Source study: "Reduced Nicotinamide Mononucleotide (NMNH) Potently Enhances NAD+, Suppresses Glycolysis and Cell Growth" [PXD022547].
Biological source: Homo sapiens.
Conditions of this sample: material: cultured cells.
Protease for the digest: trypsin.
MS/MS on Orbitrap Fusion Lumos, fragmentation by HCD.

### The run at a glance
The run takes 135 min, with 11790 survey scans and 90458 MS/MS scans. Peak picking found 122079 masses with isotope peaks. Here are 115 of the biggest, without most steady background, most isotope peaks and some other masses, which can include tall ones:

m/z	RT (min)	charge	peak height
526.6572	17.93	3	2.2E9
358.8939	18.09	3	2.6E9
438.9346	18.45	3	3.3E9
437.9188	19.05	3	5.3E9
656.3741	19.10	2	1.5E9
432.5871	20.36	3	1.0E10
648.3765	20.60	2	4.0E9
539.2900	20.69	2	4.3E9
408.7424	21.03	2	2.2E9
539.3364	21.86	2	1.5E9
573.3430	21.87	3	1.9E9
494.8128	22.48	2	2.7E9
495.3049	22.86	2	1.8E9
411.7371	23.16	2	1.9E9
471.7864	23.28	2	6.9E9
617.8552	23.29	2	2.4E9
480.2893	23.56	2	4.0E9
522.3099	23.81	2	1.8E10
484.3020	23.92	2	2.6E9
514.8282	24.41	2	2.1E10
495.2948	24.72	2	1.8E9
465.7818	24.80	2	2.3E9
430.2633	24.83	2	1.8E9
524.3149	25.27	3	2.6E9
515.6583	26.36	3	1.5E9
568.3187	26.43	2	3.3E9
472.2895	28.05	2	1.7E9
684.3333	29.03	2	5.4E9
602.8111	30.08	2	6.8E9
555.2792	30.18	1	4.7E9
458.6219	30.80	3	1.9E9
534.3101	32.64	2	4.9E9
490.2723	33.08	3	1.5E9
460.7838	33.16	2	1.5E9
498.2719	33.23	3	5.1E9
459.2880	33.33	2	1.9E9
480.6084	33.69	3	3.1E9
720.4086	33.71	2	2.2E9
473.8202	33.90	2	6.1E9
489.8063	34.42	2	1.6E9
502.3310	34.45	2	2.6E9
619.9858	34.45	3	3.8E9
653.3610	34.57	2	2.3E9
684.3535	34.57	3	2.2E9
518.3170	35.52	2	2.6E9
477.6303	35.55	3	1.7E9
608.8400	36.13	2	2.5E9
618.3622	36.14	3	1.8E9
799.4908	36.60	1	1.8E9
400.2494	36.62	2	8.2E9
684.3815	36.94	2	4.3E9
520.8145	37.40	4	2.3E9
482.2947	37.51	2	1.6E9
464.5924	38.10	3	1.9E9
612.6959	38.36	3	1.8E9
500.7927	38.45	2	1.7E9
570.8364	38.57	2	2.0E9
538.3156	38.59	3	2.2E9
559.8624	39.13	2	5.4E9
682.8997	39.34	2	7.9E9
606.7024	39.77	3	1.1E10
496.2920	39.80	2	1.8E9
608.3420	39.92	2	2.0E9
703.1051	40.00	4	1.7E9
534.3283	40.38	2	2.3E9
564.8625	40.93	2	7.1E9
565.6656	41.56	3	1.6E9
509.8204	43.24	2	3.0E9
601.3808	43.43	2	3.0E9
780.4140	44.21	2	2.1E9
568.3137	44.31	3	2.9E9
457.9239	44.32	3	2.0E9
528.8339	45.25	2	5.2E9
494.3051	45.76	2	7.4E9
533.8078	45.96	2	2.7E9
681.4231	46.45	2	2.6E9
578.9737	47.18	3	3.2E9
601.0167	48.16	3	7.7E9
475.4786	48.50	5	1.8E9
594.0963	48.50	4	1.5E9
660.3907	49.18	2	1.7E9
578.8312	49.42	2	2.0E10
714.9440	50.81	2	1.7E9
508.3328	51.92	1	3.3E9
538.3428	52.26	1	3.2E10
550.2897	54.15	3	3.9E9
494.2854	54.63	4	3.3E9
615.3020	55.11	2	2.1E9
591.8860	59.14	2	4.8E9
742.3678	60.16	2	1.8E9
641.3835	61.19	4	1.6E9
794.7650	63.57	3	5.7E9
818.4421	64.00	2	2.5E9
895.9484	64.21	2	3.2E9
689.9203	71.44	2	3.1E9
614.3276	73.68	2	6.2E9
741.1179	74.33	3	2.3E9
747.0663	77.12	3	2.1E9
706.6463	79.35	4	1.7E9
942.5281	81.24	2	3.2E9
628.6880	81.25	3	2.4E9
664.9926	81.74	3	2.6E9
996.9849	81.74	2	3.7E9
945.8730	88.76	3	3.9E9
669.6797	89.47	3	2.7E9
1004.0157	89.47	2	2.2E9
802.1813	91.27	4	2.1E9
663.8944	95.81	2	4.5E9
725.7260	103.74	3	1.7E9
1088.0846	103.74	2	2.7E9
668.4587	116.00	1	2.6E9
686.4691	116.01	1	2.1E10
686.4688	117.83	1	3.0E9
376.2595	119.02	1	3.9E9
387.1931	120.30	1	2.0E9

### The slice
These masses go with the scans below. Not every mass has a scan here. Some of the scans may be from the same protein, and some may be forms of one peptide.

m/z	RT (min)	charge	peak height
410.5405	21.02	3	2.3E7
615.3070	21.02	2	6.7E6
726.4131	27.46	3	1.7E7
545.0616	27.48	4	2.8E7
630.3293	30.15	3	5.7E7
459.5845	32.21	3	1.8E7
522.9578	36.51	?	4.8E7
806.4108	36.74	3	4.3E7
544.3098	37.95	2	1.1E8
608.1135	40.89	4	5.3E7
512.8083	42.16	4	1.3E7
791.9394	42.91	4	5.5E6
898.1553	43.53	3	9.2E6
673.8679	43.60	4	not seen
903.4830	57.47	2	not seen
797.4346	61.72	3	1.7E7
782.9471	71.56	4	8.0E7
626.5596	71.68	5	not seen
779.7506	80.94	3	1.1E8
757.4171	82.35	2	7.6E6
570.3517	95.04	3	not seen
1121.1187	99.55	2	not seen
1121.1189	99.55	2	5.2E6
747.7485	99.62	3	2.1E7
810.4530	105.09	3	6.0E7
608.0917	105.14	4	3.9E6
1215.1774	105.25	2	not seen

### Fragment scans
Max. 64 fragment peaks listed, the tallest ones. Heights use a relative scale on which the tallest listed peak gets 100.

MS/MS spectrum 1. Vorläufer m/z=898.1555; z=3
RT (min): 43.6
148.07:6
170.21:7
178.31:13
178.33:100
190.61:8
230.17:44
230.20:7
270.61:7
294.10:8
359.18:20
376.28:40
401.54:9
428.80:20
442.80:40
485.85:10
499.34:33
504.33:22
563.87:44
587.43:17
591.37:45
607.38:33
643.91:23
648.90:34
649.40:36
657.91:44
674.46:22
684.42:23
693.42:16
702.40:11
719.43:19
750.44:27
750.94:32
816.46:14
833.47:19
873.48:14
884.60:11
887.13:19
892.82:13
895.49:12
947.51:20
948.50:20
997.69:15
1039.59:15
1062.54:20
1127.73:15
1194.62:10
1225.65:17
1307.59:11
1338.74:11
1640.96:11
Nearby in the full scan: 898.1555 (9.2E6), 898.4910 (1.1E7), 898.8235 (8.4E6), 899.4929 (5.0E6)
What each peak is: 230.17 is tag ion, 376.28 is y1, 442.80 is b4++, 499.34 is b5++, 504.33 is y2, 563.87 is b6++, 587.43 is b1, 591.37 is y3, 607.38 is b7++, 648.90 is b8-H2O++, 649.40 is b8-H2O++ isotope, 657.91 is b8++, 674.46 is b2, 684.42 is b9-H2O++, 693.42 is b9++, 702.40 is y4-NH3, 719.43 is y4, 750.44 is b10++, 750.94 is b10++ isotope, 833.47 is y5, 873.48 is b12++, 884.60 is b4, 947.51 is y6, 997.69 is b5, 1062.54 is y7
Proposed peptide: [TMT6plex]-K[TMT6plex]SPLIESTANMDNNQSQK[TMT6plex]
Probability: 0.99
Not ruled out: none in contention
Source protein: Protein phosphatase 1 regulatory subunit 12A (PPP1R12A, O14974)

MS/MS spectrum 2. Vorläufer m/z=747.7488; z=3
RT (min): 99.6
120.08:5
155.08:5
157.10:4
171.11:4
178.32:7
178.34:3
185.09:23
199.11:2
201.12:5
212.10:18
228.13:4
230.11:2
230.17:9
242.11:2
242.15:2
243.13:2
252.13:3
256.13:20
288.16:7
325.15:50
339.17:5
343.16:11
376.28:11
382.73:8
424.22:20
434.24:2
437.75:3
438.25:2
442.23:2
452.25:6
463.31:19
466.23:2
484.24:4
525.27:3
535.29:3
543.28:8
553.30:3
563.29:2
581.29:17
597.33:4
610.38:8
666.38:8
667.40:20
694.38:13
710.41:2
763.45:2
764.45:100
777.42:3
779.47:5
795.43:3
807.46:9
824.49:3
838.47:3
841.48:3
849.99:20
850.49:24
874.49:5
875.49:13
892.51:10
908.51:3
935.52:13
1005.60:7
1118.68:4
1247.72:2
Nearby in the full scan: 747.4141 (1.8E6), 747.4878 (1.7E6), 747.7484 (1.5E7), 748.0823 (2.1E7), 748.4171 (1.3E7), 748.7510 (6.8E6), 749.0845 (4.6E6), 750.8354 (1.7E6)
What each peak is: 120.08 is immonium F, 155.08 is internal PG, 157.10 is a2, 171.11 is internal TP-CO, 185.09 is b2, 199.11 is internal TP, 201.12 is internal VT, 212.10 is internal AAS-H2O, 228.13 is a3, 230.11 is internal AAS, 230.17 is tag ion, 242.11 is internal PGS, 242.15 is internal LQ, 243.13 is internal LE, 252.13 is internal PPG, 256.13 is b3, 288.16 is internal SVT, 325.15 is b4-H2O, 339.17 is internal PPGS, 343.16 is b4, 376.28 is y1, 382.73 is y5++, 424.22 is b5-H2O, 437.75 is y6-H2O++, 438.25 is y6-NH3++, 442.23 is b5, 452.25 is internal PPGSL, 463.31 is y2, 484.24 is internal PGSLE, 525.27 is b6-H2O, 543.28 is b6, 581.29 is internal PPGSLE, 597.33 is internal PGSLEL, 610.38 is y3, 667.40 is y4, 764.45 is y5, 841.48 is y14-NH3++, 849.99 is y14++, 850.49 is y14++ isotope, 874.49 is y6-H2O, 875.49 is y6-NH3, 892.51 is y6, 1005.60 is y7, 1118.68 is y8, 1247.72 is y9
Proposed peptide: [Acetyl]-AAASVTPPGSLELLQPGFSK[TMT6plex]
Probability: 0.99
Not ruled out: none in contention
Source protein: TNF receptor-associated factor 2 (TRAF2, Q12933)

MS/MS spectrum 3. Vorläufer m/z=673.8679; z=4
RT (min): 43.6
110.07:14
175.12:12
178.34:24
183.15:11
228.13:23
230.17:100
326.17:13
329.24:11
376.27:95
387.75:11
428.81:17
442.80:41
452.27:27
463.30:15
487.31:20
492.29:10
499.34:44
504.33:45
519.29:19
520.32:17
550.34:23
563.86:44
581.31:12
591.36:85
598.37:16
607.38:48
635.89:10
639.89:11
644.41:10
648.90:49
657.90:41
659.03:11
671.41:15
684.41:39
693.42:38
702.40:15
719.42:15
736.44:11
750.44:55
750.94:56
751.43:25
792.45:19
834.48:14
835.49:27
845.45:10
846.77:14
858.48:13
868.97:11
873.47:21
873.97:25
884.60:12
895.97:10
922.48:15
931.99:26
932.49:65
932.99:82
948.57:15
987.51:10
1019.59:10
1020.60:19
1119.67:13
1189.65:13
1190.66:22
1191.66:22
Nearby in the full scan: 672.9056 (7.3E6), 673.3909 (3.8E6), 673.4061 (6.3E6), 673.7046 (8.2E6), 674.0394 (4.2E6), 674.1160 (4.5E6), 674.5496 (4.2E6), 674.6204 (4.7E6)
Same neutral mass as scan 1, at another charge and at about the same time. The peaks in common include scan 1's b8++, b9++, b10++, b12++, y1, y2, y3 and y4.
What each peak is: 230.17 is tag ion, 376.27 is y1, 442.80 is b4++, 487.31 is y2-NH3, 499.34 is b5++, 504.33 is y2, 563.86 is b6++, 591.36 is y3, 598.37 is b7-H2O++, 607.38 is b7++, 648.90 is b8-H2O++, 657.90 is b8++, 684.41 is b9-H2O++, 693.42 is b9++, 702.40 is y4-NH3, 719.42 is y4, 750.44 is b10++, 750.94 is b10++ isotope, 873.47 is b12++, 873.97 is b12++ isotope, 884.60 is b4, 987.51 is b14++
Proposed peptide: [TMT6plex]-K[TMT6plex]SPLIESTANMDNNQSQK[TMT6plex]
Probability: 0.99
Not ruled out: none in contention
Source protein: Protein phosphatase 1 regulatory subunit 12A (PPP1R12A, O14974)

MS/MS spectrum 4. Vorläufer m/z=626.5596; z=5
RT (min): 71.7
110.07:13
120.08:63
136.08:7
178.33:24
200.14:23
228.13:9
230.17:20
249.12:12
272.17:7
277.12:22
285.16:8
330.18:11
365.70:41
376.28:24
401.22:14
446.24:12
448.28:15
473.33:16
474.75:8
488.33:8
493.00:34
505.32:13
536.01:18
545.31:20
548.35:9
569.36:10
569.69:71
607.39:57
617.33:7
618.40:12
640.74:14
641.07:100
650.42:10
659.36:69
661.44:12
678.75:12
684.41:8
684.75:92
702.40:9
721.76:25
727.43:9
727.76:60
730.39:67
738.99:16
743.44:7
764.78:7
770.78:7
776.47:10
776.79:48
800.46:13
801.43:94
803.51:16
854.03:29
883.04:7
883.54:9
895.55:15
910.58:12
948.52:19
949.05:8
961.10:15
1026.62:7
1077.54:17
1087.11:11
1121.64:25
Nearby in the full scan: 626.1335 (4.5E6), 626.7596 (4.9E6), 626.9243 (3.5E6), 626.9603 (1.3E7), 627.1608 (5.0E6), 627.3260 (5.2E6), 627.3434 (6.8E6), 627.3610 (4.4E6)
What each peak is: 120.08 is immonium F, 230.17 is tag ion, 249.12 is internal FE-CO, 277.12 is internal FE, 285.16 is internal VNA, 376.28 is y1, 446.24 is b2, 488.33 is y4++, 493.00 is y7+++, 536.01 is y8+++, 545.31 is b3, 569.69 is y9+++, 607.39 is y10+++, 641.07 is y11+++, 659.36 is b4, 684.75 is y12+++, 702.40 is a5, 727.76 is y13+++, 730.39 is b5, 738.99 is y7++, 776.79 is y14+++, 800.46 is y15+++, 801.43 is b6, 803.51 is y8++, 854.03 is y9++, 910.58 is y10++, 961.10 is y11++, 1026.62 is y12++, 1077.54 is b8
Proposed peptide: [TMT6plex]-ESVNAAFEMTLTEGSK[TMT6plex]LEK[TMT6plex]K[TMT6plex]
Probability: 0.98
Not ruled out: none in contention
Source protein: Enoyl-CoA hydratase, mitochondrial (ECHS1, P30084)

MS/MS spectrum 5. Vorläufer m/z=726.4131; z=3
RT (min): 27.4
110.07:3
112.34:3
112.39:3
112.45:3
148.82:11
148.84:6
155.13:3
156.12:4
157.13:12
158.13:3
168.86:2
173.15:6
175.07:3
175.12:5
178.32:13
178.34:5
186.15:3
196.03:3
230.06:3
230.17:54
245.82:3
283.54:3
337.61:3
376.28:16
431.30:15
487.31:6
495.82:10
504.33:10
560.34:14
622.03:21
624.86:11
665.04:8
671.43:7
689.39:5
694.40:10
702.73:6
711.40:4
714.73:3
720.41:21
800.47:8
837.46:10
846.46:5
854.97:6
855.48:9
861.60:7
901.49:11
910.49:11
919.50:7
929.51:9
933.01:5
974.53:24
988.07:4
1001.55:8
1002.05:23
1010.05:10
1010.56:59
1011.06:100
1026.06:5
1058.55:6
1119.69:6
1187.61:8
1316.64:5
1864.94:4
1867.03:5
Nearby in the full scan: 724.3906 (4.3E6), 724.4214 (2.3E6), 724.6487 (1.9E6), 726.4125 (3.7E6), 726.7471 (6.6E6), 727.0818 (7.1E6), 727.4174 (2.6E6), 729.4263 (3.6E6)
What each peak is: 157.13 is a2, 230.17 is tag ion, 376.28 is y1, 431.30 is y3++, 495.82 is y4++, 504.33 is y2, 560.34 is y5++, 622.03 is y9+++, 624.86 is y6++, 665.04 is y10+++, 671.43 is b4, 702.73 is y11+++, 720.41 is parent-H2O+++, 800.47 is b5, 837.46 is b10++, 861.60 is y3, 901.49 is b11++, 929.51 is b6, 1058.55 is b7, 1119.69 is y5, 1187.61 is b8, 1316.64 is b9
Proposed peptide: ALEK[TMT6plex]EEEEEK[TMT6plex]QK[TMT6plex]
Probability: 0.99
Not ruled out: none in contention
Source protein: Pre-mRNA-processing factor 40 homolog A (PRPF40A, O75400)

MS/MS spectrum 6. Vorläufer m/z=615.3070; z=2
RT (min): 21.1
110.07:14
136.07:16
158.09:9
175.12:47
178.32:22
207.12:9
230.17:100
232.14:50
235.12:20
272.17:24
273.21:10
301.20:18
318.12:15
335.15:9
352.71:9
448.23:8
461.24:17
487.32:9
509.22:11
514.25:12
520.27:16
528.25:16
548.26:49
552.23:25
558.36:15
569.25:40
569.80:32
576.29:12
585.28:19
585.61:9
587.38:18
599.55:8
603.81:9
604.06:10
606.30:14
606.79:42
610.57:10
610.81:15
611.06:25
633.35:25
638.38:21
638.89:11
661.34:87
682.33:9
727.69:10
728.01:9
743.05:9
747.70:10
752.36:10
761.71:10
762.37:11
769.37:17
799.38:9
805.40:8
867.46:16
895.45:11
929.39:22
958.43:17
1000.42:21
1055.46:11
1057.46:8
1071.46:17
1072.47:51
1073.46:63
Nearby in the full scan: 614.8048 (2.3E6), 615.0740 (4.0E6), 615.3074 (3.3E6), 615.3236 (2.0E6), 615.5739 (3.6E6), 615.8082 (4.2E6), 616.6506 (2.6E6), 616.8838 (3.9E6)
What each peak is: 110.07 is immonium H, 158.09 is y1-NH3, 175.12 is y1, 230.17 is tag ion, 273.21 is a1, 301.20 is b1, 318.12 is y2-NH3, 335.15 is y2, 448.23 is b6++, 461.24 is b2, 520.27 is a3, 528.25 is b7++, 548.26 is b3, 552.23 is y4-NH3, 569.25 is y4, 606.30 is parent-H2O++, 606.79 is parent-NH3++, 633.35 is a4, 661.34 is b4, 682.33 is y5, 769.37 is y6, 867.46 is a6, 895.45 is b6, 929.39 is y7
Proposed peptide: [TMT6plex]-AC[Carbamidomethyl]SLPHC[Carbamidomethyl]R
Probability: 0.99
Not ruled out: none in contention
Source protein: CREB-binding protein (CREBBP, Q92793)

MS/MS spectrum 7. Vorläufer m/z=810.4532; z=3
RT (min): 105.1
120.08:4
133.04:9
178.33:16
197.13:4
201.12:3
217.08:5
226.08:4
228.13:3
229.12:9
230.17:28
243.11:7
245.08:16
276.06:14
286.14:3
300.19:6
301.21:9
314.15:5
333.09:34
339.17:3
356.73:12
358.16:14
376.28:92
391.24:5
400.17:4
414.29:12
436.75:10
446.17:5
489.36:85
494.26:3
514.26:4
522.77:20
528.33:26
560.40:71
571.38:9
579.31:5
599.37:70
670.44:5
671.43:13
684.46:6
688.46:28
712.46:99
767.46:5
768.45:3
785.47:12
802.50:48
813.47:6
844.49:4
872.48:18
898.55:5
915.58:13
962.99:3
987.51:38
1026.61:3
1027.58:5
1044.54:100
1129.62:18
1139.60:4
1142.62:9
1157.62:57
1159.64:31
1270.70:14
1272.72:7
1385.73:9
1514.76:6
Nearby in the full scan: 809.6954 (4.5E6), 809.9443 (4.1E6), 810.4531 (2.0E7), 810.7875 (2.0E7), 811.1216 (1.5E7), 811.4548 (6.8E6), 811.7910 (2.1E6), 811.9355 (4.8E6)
What each peak is: 133.04 is immonium C(cam), 201.12 is internal ID-CO, 217.08 is internal DE-CO, 228.13 is internal LN, 229.12 is internal ID, 230.17 is tag ion, 243.11 is internal NQ, 245.08 is internal DE, 276.06 is internal C[Carbamidomethyl]D, 286.14 is internal DGL, 301.21 is b1, 314.15 is internal NQA, 333.09 is internal C[Carbamidomethyl]DG, 358.16 is internal IDE, 376.28 is y1, 414.29 is b2, 446.17 is internal LC[Carbamidomethyl]DG, 489.36 is y2, 528.33 is b3, 560.40 is y3, 571.38 is a4, 599.37 is b4, 670.44 is y4-H2O, 671.43 is y4-NH3, 684.46 is a5, 688.46 is y4, 712.46 is b5, 785.47 is y5-NH3, 802.50 is y5, 844.49 is a6, 872.48 is b6, 898.55 is y6-NH3, 915.58 is y6, 987.51 is b7, 1026.61 is y7-H2O, 1044.54 is b8, 1129.62 is a9, 1139.60 is b9-H2O, 1142.62 is y8-NH3, 1157.62 is b9, 1159.64 is y8, 1270.70 is b10, 1272.72 is y9, 1385.73 is b11, 1514.76 is b12
Proposed peptide: [TMT6plex]-ALNALC[Carbamidomethyl]DGLIDELNQALK[TMT6plex]
Probability: 0.99
Not ruled out: none in contention
Source protein: Enoyl-CoA hydratase, mitochondrial (ECHS1, P30084)

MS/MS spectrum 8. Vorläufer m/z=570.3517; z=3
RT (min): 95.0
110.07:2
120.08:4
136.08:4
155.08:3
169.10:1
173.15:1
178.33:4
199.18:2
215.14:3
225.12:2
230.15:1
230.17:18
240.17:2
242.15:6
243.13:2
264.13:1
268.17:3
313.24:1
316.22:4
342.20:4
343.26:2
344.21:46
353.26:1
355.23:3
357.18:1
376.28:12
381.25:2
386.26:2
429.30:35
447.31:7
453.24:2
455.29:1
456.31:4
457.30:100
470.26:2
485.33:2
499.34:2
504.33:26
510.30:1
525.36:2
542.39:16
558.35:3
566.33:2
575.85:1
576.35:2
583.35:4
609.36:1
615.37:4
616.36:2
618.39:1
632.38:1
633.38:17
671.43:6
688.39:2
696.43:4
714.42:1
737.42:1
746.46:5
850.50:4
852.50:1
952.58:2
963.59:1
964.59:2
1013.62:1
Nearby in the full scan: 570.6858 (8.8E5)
What each peak is: 225.12 is b2-NH3, 230.17 is tag ion, 242.15 is b2, 268.17 is internal LPG, 342.20 is internal LLD, 355.23 is b3, 376.28 is y1, 381.25 is internal LPGI, 429.30 is y2-H2O, 447.31 is y2, 455.29 is internal LLDL, 470.26 is internal QLLD, 504.33 is y3, 583.35 is b5, 615.37 is y4-H2O, 633.38 is y4, 696.43 is b6, 746.46 is y5, 850.50 is b8, 963.59 is b9, 964.59 is b9 isotope, 1013.62 is y8
Proposed peptide: IQLLDLPGIIEGAK[TMT6plex]
Probability: 0.99
Not ruled out: none in contention
Source protein: Developmentally-regulated GTP-binding protein 1 (DRG1, Q9Y295)

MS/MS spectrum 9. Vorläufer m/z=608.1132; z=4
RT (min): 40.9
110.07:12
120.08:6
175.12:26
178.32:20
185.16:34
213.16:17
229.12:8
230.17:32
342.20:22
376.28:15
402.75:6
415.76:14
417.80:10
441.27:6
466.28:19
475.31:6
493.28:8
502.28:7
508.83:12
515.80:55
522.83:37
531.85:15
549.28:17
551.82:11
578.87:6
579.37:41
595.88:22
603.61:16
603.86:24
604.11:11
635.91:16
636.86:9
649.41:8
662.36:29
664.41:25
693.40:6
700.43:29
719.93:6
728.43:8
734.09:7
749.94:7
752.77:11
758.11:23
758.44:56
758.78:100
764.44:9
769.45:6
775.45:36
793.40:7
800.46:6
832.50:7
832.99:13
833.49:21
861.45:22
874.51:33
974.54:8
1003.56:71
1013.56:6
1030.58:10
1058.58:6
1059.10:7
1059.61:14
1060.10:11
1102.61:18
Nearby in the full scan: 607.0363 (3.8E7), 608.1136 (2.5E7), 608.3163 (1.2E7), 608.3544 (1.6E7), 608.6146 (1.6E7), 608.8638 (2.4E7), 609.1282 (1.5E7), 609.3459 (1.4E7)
What each peak is: 175.12 is y1, 230.17 is tag ion, 402.75 is y5++, 415.76 is b3++, 466.28 is b4++, 515.80 is y7++, 522.83 is b5++, 579.37 is b6++, 603.61 is parent-H2O++++, 603.86 is parent-NH3++++, 604.11 is parent-NH3++++ isotope, 635.91 is b7++, 636.86 is y9++, 693.40 is y10++, 700.43 is b8++, 749.94 is y11++, 800.46 is y12++, 1013.56 is y7-NH3, 1030.58 is y7
Proposed peptide: [TMT6plex]-NK[TMT6plex]ETLIIEPEK[TMT6plex]NASR
Probability: 0.99
Not ruled out: none in contention
Source protein: Protein phosphatase 1 regulatory subunit 12A (PPP1R12A, O14974)

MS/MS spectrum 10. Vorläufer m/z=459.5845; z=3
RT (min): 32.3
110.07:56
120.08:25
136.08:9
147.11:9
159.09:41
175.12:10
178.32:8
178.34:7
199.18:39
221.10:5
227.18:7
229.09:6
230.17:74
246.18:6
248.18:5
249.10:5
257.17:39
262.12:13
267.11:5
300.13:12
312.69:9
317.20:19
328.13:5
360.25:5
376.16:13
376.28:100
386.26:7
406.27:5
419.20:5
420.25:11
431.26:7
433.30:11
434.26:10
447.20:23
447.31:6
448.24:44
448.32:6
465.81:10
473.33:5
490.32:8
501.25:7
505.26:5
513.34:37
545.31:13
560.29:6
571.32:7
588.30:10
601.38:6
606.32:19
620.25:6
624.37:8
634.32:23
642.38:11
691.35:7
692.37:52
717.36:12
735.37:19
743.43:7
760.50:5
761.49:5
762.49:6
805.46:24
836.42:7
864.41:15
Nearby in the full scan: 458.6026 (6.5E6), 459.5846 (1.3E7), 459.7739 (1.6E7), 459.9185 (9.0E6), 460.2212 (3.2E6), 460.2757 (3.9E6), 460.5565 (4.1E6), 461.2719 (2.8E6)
What each peak is: 110.07 is immonium H, 159.09 is immonium W, 230.17 is tag ion, 249.10 is internal EH-H2O, 257.17 is y2++, 267.11 is internal EH, 312.69 is y3-H2O++, 317.20 is b1, 376.28 is y1, 420.25 is a2, 448.24 is b2, 513.34 is y2, 606.32 is a3, 624.37 is y3-H2O, 634.32 is b3, 642.38 is y3, 717.36 is b4-H2O, 735.37 is b4, 743.43 is y4, 836.42 is a5, 864.41 is b5
Proposed peptide: [TMT6plex]-SMWTEHK[TMT6plex]
Probability: 0.99
Not ruled out: none in contention
Source protein: Pre-mRNA-processing factor 40 homolog A (PRPF40A, O75400)

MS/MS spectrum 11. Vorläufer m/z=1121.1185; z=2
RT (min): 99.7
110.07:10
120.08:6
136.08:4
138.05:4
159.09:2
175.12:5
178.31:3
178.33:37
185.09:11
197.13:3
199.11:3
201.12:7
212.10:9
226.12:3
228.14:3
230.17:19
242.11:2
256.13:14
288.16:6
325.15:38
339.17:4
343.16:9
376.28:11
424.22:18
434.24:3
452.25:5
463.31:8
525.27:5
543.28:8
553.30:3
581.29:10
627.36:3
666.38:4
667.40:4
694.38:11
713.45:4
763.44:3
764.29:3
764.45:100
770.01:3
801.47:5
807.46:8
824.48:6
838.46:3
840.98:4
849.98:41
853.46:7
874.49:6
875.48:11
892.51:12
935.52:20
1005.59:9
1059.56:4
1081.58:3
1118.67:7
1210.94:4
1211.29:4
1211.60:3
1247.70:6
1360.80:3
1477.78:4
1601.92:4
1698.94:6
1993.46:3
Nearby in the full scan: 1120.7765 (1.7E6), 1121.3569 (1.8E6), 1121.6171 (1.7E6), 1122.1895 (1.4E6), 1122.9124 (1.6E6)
The same neutral mass as scan 2, in a different charge state and at about the same time. The peaks in common include scan 2's y2, y4, y5, y6, y7, y8, y9 and y14++.
What each peak is: 120.08 is immonium F, 185.09 is b2, 199.11 is internal TP, 201.12 is internal VT, 226.12 is internal QP, 228.14 is a3, 230.17 is tag ion, 242.11 is internal PGS, 256.13 is b3, 288.16 is internal SVT, 325.15 is b4-H2O, 339.17 is internal PPGS, 343.16 is b4, 376.28 is y1, 424.22 is b5-H2O, 452.25 is internal PPGSL, 463.31 is y2, 525.27 is b6-H2O, 543.28 is b6, 581.29 is internal PPGSLE, 667.40 is y4, 764.45 is y5, 801.47 is y13++, 840.98 is y14-H2O++, 849.98 is y14++, 874.49 is y6-H2O, 875.48 is y6-NH3, 892.51 is y6, 1005.59 is y7, 1118.67 is y8, 1247.70 is y9, 1360.80 is y10, 1477.78 is b15, 1601.92 is y13, 1698.94 is y14
Proposed peptide: [Acetyl]-AAASVTPPGSLELLQPGFSK[TMT6plex]
Probability: 0.99
Not ruled out: none in contention
Source protein: TNF receptor-associated factor 2 (TRAF2, Q12933)

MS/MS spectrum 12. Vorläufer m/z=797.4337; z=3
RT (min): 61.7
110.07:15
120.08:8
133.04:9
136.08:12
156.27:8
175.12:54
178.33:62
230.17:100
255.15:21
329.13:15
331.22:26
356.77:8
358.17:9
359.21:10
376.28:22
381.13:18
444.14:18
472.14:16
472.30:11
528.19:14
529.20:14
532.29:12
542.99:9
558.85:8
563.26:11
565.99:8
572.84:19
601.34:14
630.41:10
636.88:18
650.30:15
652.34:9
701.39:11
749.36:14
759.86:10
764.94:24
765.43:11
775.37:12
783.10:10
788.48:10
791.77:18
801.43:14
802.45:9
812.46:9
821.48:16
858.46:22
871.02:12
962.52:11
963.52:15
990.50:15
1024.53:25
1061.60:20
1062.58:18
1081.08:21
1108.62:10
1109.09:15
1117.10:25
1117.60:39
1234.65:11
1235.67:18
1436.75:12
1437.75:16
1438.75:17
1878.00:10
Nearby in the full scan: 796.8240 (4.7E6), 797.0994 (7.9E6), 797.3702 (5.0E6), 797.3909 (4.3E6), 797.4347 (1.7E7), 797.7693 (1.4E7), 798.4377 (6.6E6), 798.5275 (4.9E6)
What each peak is: 175.12 is y1, 230.17 is tag ion, 358.17 is y3-NH3, 472.30 is b2, 563.26 is y5, 572.84 is b5++, 601.34 is b3, 636.88 is b6++, 650.30 is y6, 749.36 is y7, 764.94 is b8++, 791.77 is parent-NH3+++, 802.45 is y12++, 812.46 is b9-H2O++, 821.48 is b9++, 871.02 is b10++, 990.50 is y9, 1024.53 is y15++
Proposed peptide: [TMT6plex]-IEEWK[TMT6plex]QQQLVSGMAER
Probability: 0.99
Not ruled out: none in contention
Source protein: Formin-binding protein 4 (FNBP4, Q8N3X1)

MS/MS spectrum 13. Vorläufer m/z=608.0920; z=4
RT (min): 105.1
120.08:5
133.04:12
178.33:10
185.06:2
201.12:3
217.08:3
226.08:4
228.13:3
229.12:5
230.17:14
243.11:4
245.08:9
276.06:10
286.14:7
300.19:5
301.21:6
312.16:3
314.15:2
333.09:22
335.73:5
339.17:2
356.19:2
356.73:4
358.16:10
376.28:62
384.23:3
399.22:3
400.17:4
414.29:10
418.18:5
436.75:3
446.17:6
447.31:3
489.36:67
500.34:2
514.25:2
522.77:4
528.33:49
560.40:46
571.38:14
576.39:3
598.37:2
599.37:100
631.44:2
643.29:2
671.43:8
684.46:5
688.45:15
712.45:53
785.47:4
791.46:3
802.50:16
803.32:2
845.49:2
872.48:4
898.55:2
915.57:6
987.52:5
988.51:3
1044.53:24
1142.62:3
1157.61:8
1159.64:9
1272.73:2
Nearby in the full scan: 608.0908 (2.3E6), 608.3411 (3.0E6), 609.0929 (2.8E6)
Same neutral mass as scan 7, in a different charge state and at about the same time. The peaks in common include scan 7's y1, y2, y3, y4, y5, y6, y8 and y9.
What each peak is: 133.04 is immonium C(cam), 201.12 is internal ID-CO, 217.08 is internal DE-CO, 228.13 is internal LN, 229.12 is internal ID, 230.17 is tag ion, 243.11 is internal NQ, 245.08 is internal DE, 276.06 is internal C[Carbamidomethyl]D, 286.14 is internal DGL, 301.21 is b1, 314.15 is internal NQA, 333.09 is internal C[Carbamidomethyl]DG, 356.19 is internal LNQ, 358.16 is internal IDE, 376.28 is y1, 399.22 is internal DGLI, 414.29 is b2, 446.17 is internal LC[Carbamidomethyl]DG, 489.36 is y2, 500.34 is a3, 528.33 is b3, 560.40 is y3, 571.38 is a4, 599.37 is b4, 671.43 is y4-NH3, 684.46 is a5, 688.45 is y4, 712.45 is b5, 785.47 is y5-NH3, 802.50 is y5, 872.48 is b6, 898.55 is y6-NH3, 915.57 is y6, 987.52 is b7, 1044.53 is b8, 1142.62 is y8-NH3, 1157.61 is b9, 1159.64 is y8, 1272.73 is y9
Proposed peptide: [TMT6plex]-ALNALC[Carbamidomethyl]DGLIDELNQALK[TMT6plex]
Probability: 0.99
Not ruled out: none in contention
Source protein: Enoyl-CoA hydratase, mitochondrial (ECHS1, P30084)

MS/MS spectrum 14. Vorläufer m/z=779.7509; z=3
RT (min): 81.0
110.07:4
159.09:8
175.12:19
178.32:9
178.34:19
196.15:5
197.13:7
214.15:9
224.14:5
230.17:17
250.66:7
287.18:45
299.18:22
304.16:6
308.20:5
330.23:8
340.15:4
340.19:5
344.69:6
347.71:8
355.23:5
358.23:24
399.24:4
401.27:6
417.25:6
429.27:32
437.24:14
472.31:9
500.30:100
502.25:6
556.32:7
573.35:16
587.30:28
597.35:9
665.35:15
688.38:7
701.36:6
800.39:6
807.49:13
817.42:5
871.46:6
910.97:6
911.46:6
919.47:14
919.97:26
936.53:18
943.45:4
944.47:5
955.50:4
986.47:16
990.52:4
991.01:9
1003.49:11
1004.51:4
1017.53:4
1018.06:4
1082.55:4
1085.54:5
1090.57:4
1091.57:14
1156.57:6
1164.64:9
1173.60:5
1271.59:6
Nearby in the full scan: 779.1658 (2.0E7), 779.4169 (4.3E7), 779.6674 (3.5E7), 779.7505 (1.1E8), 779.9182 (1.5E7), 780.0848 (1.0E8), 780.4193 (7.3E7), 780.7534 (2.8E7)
What each peak is: 159.09 is immonium W, 175.12 is y1, 230.17 is tag ion, 287.18 is y4++, 304.16 is y2, 308.20 is internal PPI, 330.23 is a1, 340.19 is internal PIE, 344.69 is y5++, 358.23 is b1, 399.24 is internal IRE, 401.27 is a2, 429.27 is b2, 437.24 is internal PPIE, 472.31 is a3, 500.30 is b3, 502.25 is y7++, 556.32 is y4-NH3, 573.35 is y4, 587.30 is y9++, 597.35 is b4, 665.35 is internal PPIELD, 688.38 is y5, 701.36 is y11++, 800.39 is y6-NH3, 807.49 is b6, 817.42 is y6, 910.97 is y15-NH3++, 919.47 is y15++, 919.97 is y15++ isotope, 936.53 is b7, 986.47 is y7-NH3, 990.52 is y17++, 991.01 is y17++ isotope, 1003.49 is y7, 1085.54 is y8-NH3, 1156.57 is y9-NH3, 1164.64 is b9, 1173.60 is y9, 1271.59 is y10-NH3
Proposed peptide: [TMT6plex]-QAAPPIELDAVWEDIRER
Probability: 0.99
Not ruled out: none in contention
Source protein: Pre-mRNA-processing factor 40 homolog A (PRPF40A, O75400)

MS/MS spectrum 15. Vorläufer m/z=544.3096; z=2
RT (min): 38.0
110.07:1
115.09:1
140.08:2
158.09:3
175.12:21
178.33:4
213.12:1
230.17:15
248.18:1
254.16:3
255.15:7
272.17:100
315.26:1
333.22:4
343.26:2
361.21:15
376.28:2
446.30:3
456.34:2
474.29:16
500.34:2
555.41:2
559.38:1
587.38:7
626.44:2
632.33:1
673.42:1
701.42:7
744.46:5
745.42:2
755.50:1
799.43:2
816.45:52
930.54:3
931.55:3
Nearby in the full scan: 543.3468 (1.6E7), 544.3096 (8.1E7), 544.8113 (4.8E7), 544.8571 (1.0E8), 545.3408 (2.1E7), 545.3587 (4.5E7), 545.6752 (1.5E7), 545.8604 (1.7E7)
What each peak is: 158.09 is y1-NH3, 175.12 is y1, 230.17 is tag ion, 254.16 is y2-H2O, 255.15 is y2-NH3, 272.17 is y2, 333.22 is a1, 361.21 is b1, 446.30 is a2, 474.29 is b2, 559.38 is a3, 587.38 is b3, 673.42 is a4, 701.42 is b4, 799.43 is b5-NH3, 816.45 is b5
Proposed peptide: [TMT6plex]-MIINDPR
Probability: 0.98
Not ruled out: none in contention
Source protein: Pre-mRNA-processing factor 40 homolog A (PRPF40A, O75400)

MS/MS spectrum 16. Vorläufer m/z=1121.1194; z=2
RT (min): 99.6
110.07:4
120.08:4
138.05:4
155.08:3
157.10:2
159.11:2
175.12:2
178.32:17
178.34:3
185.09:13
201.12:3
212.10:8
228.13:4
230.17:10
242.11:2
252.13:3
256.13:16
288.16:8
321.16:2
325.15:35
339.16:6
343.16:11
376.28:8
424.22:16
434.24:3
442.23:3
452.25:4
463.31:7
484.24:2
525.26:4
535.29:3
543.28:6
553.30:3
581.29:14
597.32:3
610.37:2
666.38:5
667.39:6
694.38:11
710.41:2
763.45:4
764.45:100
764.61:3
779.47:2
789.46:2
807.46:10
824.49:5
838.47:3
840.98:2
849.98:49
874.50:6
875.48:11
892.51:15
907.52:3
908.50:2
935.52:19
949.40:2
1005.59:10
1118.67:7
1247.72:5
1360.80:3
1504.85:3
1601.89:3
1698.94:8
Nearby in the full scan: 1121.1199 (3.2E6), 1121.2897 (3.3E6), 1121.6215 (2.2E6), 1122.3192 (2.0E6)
Same neutral mass as scan 2, at another charge and at about the same time. Shared peaks include that scan's y3, y4, y5, y6, y7, y8, y9 and y14++.
What each peak is: 120.08 is immonium F, 155.08 is internal PG, 157.10 is a2, 185.09 is b2, 201.12 is internal VT, 228.13 is a3, 230.17 is tag ion, 242.11 is internal PGS, 252.13 is internal PPG, 256.13 is b3, 288.16 is internal SVT, 325.15 is b4-H2O, 339.16 is internal PPGS, 343.16 is b4, 376.28 is y1, 424.22 is b5-H2O, 442.23 is b5, 452.25 is internal PPGSL, 463.31 is y2, 525.26 is b6-H2O, 543.28 is b6, 581.29 is internal PPGSLE, 597.32 is internal PGSLEL, 610.37 is y3, 667.39 is y4, 764.45 is y5, 840.98 is y14-H2O++, 849.98 is y14++, 874.50 is y6-H2O, 875.48 is y6-NH3, 892.51 is y6, 1005.59 is y7, 1118.67 is y8, 1247.72 is y9, 1360.80 is y10, 1504.85 is y12, 1601.89 is y13, 1698.94 is y14
Proposed peptide: [Acetyl]-AAASVTPPGSLELLQPGFSK[TMT6plex]
Probability: 0.99
Not ruled out: none in contention
Source protein: TNF receptor-associated factor 2 (TRAF2, Q12933)

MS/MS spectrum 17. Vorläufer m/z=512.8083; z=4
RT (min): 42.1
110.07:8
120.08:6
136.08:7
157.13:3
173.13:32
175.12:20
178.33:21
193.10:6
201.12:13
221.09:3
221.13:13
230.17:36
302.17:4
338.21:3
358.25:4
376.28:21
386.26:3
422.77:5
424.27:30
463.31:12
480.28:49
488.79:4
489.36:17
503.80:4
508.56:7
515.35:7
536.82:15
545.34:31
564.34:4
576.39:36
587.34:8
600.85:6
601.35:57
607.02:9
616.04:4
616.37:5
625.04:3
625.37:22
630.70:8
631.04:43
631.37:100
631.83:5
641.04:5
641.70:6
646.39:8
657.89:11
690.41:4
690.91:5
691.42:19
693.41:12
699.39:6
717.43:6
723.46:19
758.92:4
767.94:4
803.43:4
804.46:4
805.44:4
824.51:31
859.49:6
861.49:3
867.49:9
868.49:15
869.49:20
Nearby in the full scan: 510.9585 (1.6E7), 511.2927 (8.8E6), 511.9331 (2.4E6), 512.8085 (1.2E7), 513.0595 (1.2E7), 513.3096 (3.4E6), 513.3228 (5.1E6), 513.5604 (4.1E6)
What each peak is: 175.12 is y1, 230.17 is tag ion, 358.25 is b2++, 422.77 is b3++, 424.27 is y5++, 480.28 is b4++, 488.79 is y6++, 508.56 is parent-NH3++++, 515.35 is y2-NH3, 536.82 is b5++, 545.34 is y7++, 564.34 is y10+++, 601.35 is b6++, 625.37 is b10+++, 646.39 is y3-NH3, 657.89 is b7++, 693.41 is b8++, 717.43 is y4-NH3, 758.92 is b9++
Proposed peptide: [TMT6plex]-QK[TMT6plex]EDLELAMK[TMT6plex]R
Probability: 0.99
Not ruled out: none in contention
Source protein: Serine/threonine-protein kinase 10 (STK10, O94804)

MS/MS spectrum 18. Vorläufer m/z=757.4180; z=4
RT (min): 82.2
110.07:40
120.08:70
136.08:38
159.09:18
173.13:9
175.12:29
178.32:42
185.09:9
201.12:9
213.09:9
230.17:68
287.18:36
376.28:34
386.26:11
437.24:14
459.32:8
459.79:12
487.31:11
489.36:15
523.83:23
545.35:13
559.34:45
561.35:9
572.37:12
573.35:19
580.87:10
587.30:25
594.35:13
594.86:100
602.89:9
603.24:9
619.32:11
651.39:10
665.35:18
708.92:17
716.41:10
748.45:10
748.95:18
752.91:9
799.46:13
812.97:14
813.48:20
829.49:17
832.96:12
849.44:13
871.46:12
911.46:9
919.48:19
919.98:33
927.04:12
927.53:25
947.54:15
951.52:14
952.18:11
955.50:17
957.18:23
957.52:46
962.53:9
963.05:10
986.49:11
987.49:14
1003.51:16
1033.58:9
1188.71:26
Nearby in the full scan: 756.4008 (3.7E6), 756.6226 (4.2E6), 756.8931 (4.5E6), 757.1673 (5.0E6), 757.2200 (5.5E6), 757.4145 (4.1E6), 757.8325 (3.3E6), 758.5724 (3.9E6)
What each peak is: 159.09 is immonium W, 175.12 is y1, 230.17 is tag ion, 287.18 is y4++, 437.24 is internal PPIE, 459.79 is b4++, 523.83 is b5++, 559.34 is b6++, 573.35 is y4, 587.30 is y9++, 594.86 is b7++, 665.35 is internal PPIELD, 748.45 is b10++, 748.95 is b10++ isotope, 752.91 is parent-NH3++++, 812.97 is b11++, 813.48 is b11++ isotope, 919.48 is y15++, 919.98 is y15++ isotope, 927.04 is b13++, 986.49 is y7-NH3, 987.49 is y7-NH3 isotope, 1003.51 is y7, 1188.71 is b7
Proposed peptide: [TMT6plex]-SMLK[TMT6plex]QAAPPIELDAVWEDIRER isolated at M+1
Probability: 0.90
Not ruled out: none in contention
Source protein: Pre-mRNA-processing factor 40 homolog A (PRPF40A, O75400)

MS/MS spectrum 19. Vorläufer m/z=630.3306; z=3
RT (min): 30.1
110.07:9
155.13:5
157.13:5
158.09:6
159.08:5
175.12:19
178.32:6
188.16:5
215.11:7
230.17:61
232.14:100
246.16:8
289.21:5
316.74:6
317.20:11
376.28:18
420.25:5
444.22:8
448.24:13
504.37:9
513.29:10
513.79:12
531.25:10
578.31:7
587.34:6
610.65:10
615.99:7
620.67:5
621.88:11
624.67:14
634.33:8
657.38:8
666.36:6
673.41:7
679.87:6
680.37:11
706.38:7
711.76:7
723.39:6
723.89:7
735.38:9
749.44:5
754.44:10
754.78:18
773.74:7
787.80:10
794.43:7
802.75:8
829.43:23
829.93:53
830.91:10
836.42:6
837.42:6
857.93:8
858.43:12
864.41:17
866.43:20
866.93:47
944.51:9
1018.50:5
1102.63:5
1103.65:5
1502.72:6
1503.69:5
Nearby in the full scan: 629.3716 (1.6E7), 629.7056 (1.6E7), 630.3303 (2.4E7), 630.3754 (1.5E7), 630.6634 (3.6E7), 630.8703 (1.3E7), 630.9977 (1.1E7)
Relative to scan 10, this peptide measures about 512.24 Da heavier. Recurring here: that scan's b1, b2, b3, b4 and b5. Moved by the same mass, divided by the ion's charge: that scan's y2++ to 513.29 (y7++ here).
What each peak is: 110.07 is immonium H, 158.09 is y1-NH3, 175.12 is y1, 215.11 is y2-NH3, 230.17 is tag ion, 232.14 is y2, 289.21 is a1, 317.20 is b1, 420.25 is a2, 444.22 is y4, 448.24 is b2, 513.29 is y7++, 513.79 is y7++ isotope, 531.25 is y5, 634.33 is b3, 657.38 is internal K[TMT6plex]SPD, 679.87 is b7++, 723.39 is b8++, 723.89 is b8++ isotope, 735.38 is b4, 829.43 is b10++, 836.42 is a5, 837.42 is a5 isotope, 857.93 is b11++, 858.43 is b11++ isotope, 864.41 is b5
Proposed peptide: [TMT6plex]-SMWTEHK[TMT6plex]SPDGR
Probability: 0.99
Not ruled out: none in contention
Source protein: Pre-mRNA-processing factor 40 homolog A (PRPF40A, O75400)

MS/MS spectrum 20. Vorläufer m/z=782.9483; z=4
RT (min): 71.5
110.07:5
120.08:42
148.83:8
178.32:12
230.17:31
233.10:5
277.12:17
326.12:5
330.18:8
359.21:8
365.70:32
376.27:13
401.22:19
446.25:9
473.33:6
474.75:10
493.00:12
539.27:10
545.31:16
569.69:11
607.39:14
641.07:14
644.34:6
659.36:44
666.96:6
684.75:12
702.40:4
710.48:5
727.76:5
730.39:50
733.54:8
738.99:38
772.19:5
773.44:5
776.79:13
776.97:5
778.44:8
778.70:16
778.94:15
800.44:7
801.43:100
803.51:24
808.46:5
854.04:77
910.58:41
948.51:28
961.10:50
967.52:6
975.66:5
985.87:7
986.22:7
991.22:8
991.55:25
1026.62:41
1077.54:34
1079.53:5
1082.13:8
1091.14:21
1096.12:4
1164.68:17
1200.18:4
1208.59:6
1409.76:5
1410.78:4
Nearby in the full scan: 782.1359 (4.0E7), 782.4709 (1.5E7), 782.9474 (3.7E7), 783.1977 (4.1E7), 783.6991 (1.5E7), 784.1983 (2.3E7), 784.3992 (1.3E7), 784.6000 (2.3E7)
Same neutral mass as scan 4, at another charge and at about the same time. Shared peaks include scan 4's y10++, y10+++, y11++, y11+++, y12++, y12+++, y13+++ and y14+++.
What each peak is: 120.08 is immonium F, 230.17 is tag ion, 233.10 is internal MT, 277.12 is internal FE, 359.21 is b1, 376.27 is y1, 446.25 is b2, 493.00 is y7+++, 545.31 is b3, 569.69 is y9+++, 607.39 is y10+++, 641.07 is y11+++, 659.36 is b4, 666.96 is y5++, 684.75 is y12+++, 702.40 is a5, 710.48 is y6++, 727.76 is y13+++, 730.39 is b5, 733.54 is y2, 738.99 is y7++, 773.44 is a6, 776.79 is y14+++, 778.44 is parent-H2O++++, 778.70 is parent-NH3++++, 778.94 is parent-NH3++++ isotope, 801.43 is b6, 803.51 is y8++, 854.04 is y9++, 910.58 is y10++, 948.51 is b7, 961.10 is y11++, 975.66 is y4, 1026.62 is y12++, 1077.54 is b8, 1082.13 is y13-H2O++, 1091.14 is y13++, 1164.68 is y14++
Proposed peptide: [TMT6plex]-ESVNAAFEMTLTEGSK[TMT6plex]LEK[TMT6plex]K[TMT6plex]
Probability: 0.99
Not ruled out: none in contention
Source protein: Enoyl-CoA hydratase, mitochondrial (ECHS1, P30084)

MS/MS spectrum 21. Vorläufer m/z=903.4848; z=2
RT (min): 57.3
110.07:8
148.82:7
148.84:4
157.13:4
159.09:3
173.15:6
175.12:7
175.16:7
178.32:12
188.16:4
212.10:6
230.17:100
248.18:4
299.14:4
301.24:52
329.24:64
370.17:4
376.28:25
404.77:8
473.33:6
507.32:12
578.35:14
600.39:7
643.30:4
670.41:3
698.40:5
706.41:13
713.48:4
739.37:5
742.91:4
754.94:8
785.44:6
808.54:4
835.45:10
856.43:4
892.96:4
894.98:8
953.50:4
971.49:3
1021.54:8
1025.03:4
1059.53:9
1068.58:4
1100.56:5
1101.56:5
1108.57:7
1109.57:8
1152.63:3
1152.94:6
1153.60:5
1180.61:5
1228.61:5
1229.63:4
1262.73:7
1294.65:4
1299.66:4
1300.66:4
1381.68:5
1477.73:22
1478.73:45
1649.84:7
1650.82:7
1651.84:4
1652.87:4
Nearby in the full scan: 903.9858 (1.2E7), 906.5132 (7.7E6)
What each peak is: 159.09 is immonium W, 230.17 is tag ion, 299.14 is internal PSN, 301.24 is a1, 329.24 is b1, 370.17 is internal PSNA, 376.28 is y1, 507.32 is y2, 578.35 is y3, 670.41 is a5, 698.40 is b5, 706.41 is y4, 739.37 is y11++, 785.44 is b6, 835.45 is y5, 894.98 is parent-NH3++, 953.50 is b7-H2O, 1021.54 is y6, 1100.56 is b8, 1101.56 is b8 isotope, 1108.57 is y7, 1109.57 is y7 isotope, 1228.61 is b9, 1299.66 is b10, 1300.66 is b10 isotope, 1477.73 is y11
Proposed peptide: [TMT6plex]-VPSNASWEQAMK[TMT6plex]
Probability: 0.99
Not ruled out: none in contention
Source protein: Pre-mRNA-processing factor 40 homolog A (PRPF40A, O75400) (or a close relative)

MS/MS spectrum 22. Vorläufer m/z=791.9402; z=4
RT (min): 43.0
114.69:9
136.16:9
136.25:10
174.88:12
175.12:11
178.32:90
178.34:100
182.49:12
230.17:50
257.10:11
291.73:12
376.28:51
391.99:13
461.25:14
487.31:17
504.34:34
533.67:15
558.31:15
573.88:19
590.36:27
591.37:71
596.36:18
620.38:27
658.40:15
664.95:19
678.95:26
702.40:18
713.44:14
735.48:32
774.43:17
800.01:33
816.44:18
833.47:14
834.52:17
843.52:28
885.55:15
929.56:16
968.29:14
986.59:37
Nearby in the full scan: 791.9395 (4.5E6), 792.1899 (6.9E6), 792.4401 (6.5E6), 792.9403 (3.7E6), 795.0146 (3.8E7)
Against scan 1, this peptide measures about 472.29 Da heavier. Recurring here: that scan's y1, y2, y3 and y5. Shifted by that mass, divided by the ion's charge: scan 1's b4++ to 678.95 (b6++ here), b5++ to 735.48 (b7++ here), b6++ to 800.01 (b8++ here), b7++ to 843.52 (b9++ here), b9++ to 929.56 (b11++ here).
What each peak is: 230.17 is tag ion, 376.28 is y1, 487.31 is y2-NH3, 504.34 is y2, 533.67 is b8+++, 573.88 is b4++, 591.37 is y3, 596.36 is b10+++, 678.95 is b6++, 702.40 is y4-NH3, 735.48 is b7++, 800.01 is b8++, 816.44 is y5-NH3, 833.47 is y5, 834.52 is b9-H2O++, 843.52 is b9++, 885.55 is b10-NH3++, 929.56 is b11++, 986.59 is b12++
Proposed peptide: [TMT6plex]-DK[TMT6plex]K[TMT6plex]SPLIESTANMDNNQSQK[TMT6plex]
Probability: 0.99
Not ruled out: none in contention
Source protein: Protein phosphatase 1 regulatory subunit 12A (PPP1R12A, O14974)

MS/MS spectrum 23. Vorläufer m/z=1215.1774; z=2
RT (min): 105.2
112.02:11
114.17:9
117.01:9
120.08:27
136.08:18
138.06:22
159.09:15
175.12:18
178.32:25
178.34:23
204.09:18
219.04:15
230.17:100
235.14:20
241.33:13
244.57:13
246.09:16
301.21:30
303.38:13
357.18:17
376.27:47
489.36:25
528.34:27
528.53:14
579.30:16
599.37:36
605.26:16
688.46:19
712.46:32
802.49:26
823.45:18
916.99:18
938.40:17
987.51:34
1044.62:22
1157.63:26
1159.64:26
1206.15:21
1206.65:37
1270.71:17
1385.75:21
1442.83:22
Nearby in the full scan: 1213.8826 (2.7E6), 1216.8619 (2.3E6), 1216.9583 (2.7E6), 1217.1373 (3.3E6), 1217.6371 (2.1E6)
Same neutral mass as scan 13, at another charge and at about the same time. Recurring here: that scan's b5, b7, b9, y1, y2, y4, y5 and y8.
What each peak is: 230.17 is tag ion, 301.21 is b1, 357.18 is internal ELN, 376.27 is y1, 489.36 is y2, 528.34 is b3, 599.37 is b4, 688.46 is y4, 712.46 is b5, 802.49 is y5, 987.51 is b7, 1044.62 is y7, 1157.63 is b9, 1159.64 is y8, 1206.15 is parent-H2O++, 1206.65 is parent-NH3++, 1270.71 is b10, 1385.75 is b11, 1442.83 is y11
Proposed peptide: [TMT6plex]-ALNALC[Carbamidomethyl]DGLIDELNQALK[TMT6plex]
Probability: 0.99
Not ruled out: none in contention
Source protein: Enoyl-CoA hydratase, mitochondrial (ECHS1, P30084)

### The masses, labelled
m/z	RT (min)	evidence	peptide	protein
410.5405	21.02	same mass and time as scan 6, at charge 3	[TMT6plex]-AC[Carbamidomethyl]SLPHC[Carbamidomethyl]R	CREBBP
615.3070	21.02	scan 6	[TMT6plex]-AC[Carbamidomethyl]SLPHC[Carbamidomethyl]R	CREBBP
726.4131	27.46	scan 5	ALEK[TMT6plex]EEEEEK[TMT6plex]QK[TMT6plex]	PRPF40A
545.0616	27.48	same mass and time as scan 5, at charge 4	ALEK[TMT6plex]EEEEEK[TMT6plex]QK[TMT6plex]	PRPF40A
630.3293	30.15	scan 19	[TMT6plex]-SMWTEHK[TMT6plex]SPDGR	PRPF40A
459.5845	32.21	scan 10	[TMT6plex]-SMWTEHK[TMT6plex]	PRPF40A
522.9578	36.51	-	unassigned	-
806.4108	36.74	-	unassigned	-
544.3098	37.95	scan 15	[TMT6plex]-MIINDPR	PRPF40A
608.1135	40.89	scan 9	[TMT6plex]-NK[TMT6plex]ETLIIEPEK[TMT6plex]NASR	PPP1R12A
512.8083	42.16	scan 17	[TMT6plex]-QK[TMT6plex]EDLELAMK[TMT6plex]R	STK10
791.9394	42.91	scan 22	[TMT6plex]-DK[TMT6plex]K[TMT6plex]SPLIESTANMDNNQSQK[TMT6plex]	PPP1R12A
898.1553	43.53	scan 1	[TMT6plex]-K[TMT6plex]SPLIESTANMDNNQSQK[TMT6plex]	PPP1R12A
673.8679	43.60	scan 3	[TMT6plex]-K[TMT6plex]SPLIESTANMDNNQSQK[TMT6plex]	PPP1R12A
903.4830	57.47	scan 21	[TMT6plex]-VPSNASWEQAMK[TMT6plex]	PRPF40A (or a close relative)
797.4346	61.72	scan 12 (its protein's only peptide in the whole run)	[TMT6plex]-IEEWK[TMT6plex]QQQLVSGMAER	FNBP4 (rests on one peptide)
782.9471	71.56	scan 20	[TMT6plex]-ESVNAAFEMTLTEGSK[TMT6plex]LEK[TMT6plex]K[TMT6plex]	ECHS1
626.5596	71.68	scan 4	[TMT6plex]-ESVNAAFEMTLTEGSK[TMT6plex]LEK[TMT6plex]K[TMT6plex]	ECHS1
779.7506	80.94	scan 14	[TMT6plex]-QAAPPIELDAVWEDIRER	PRPF40A
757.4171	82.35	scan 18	[TMT6plex]-SMLK[TMT6plex]QAAPPIELDAVWEDIRER isolated at M+1	PRPF40A
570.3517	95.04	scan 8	IQLLDLPGIIEGAK[TMT6plex]	DRG1
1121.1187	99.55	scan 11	[Acetyl]-AAASVTPPGSLELLQPGFSK[TMT6plex]	TRAF2
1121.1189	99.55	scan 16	[Acetyl]-AAASVTPPGSLELLQPGFSK[TMT6plex]	TRAF2
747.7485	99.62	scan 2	[Acetyl]-AAASVTPPGSLELLQPGFSK[TMT6plex]	TRAF2
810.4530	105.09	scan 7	[TMT6plex]-ALNALC[Carbamidomethyl]DGLIDELNQALK[TMT6plex]	ECHS1
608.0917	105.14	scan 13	[TMT6plex]-ALNALC[Carbamidomethyl]DGLIDELNQALK[TMT6plex]	ECHS1
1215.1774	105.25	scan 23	[TMT6plex]-ALNALC[Carbamidomethyl]DGLIDELNQALK[TMT6plex]	ECHS1

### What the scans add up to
- Scans 1, 3, 9 and 22: 3 peptides of Protein phosphatase 1 regulatory subunit 12A (PPP1R12A, O14974). These scans cover residues 296-315 and 319-333 of its 1030 residues.
- Scans 4, 7, 13, 20 and 23: 2 peptides of Enoyl-CoA hydratase, mitochondrial (ECHS1, P30084). These scans cover residues 57-74 and 242-261 of its 290 residues.
- Scans 5, 10, 14, 15, 18, 19 and 21: 7 peptides of Pre-mRNA-processing factor 40 homolog A (PRPF40A, O75400). These scans cover residues 144-155, 409-427, 587-598 and 752-773 of its 957 residues. 1 of the peptides could also come from a close relative.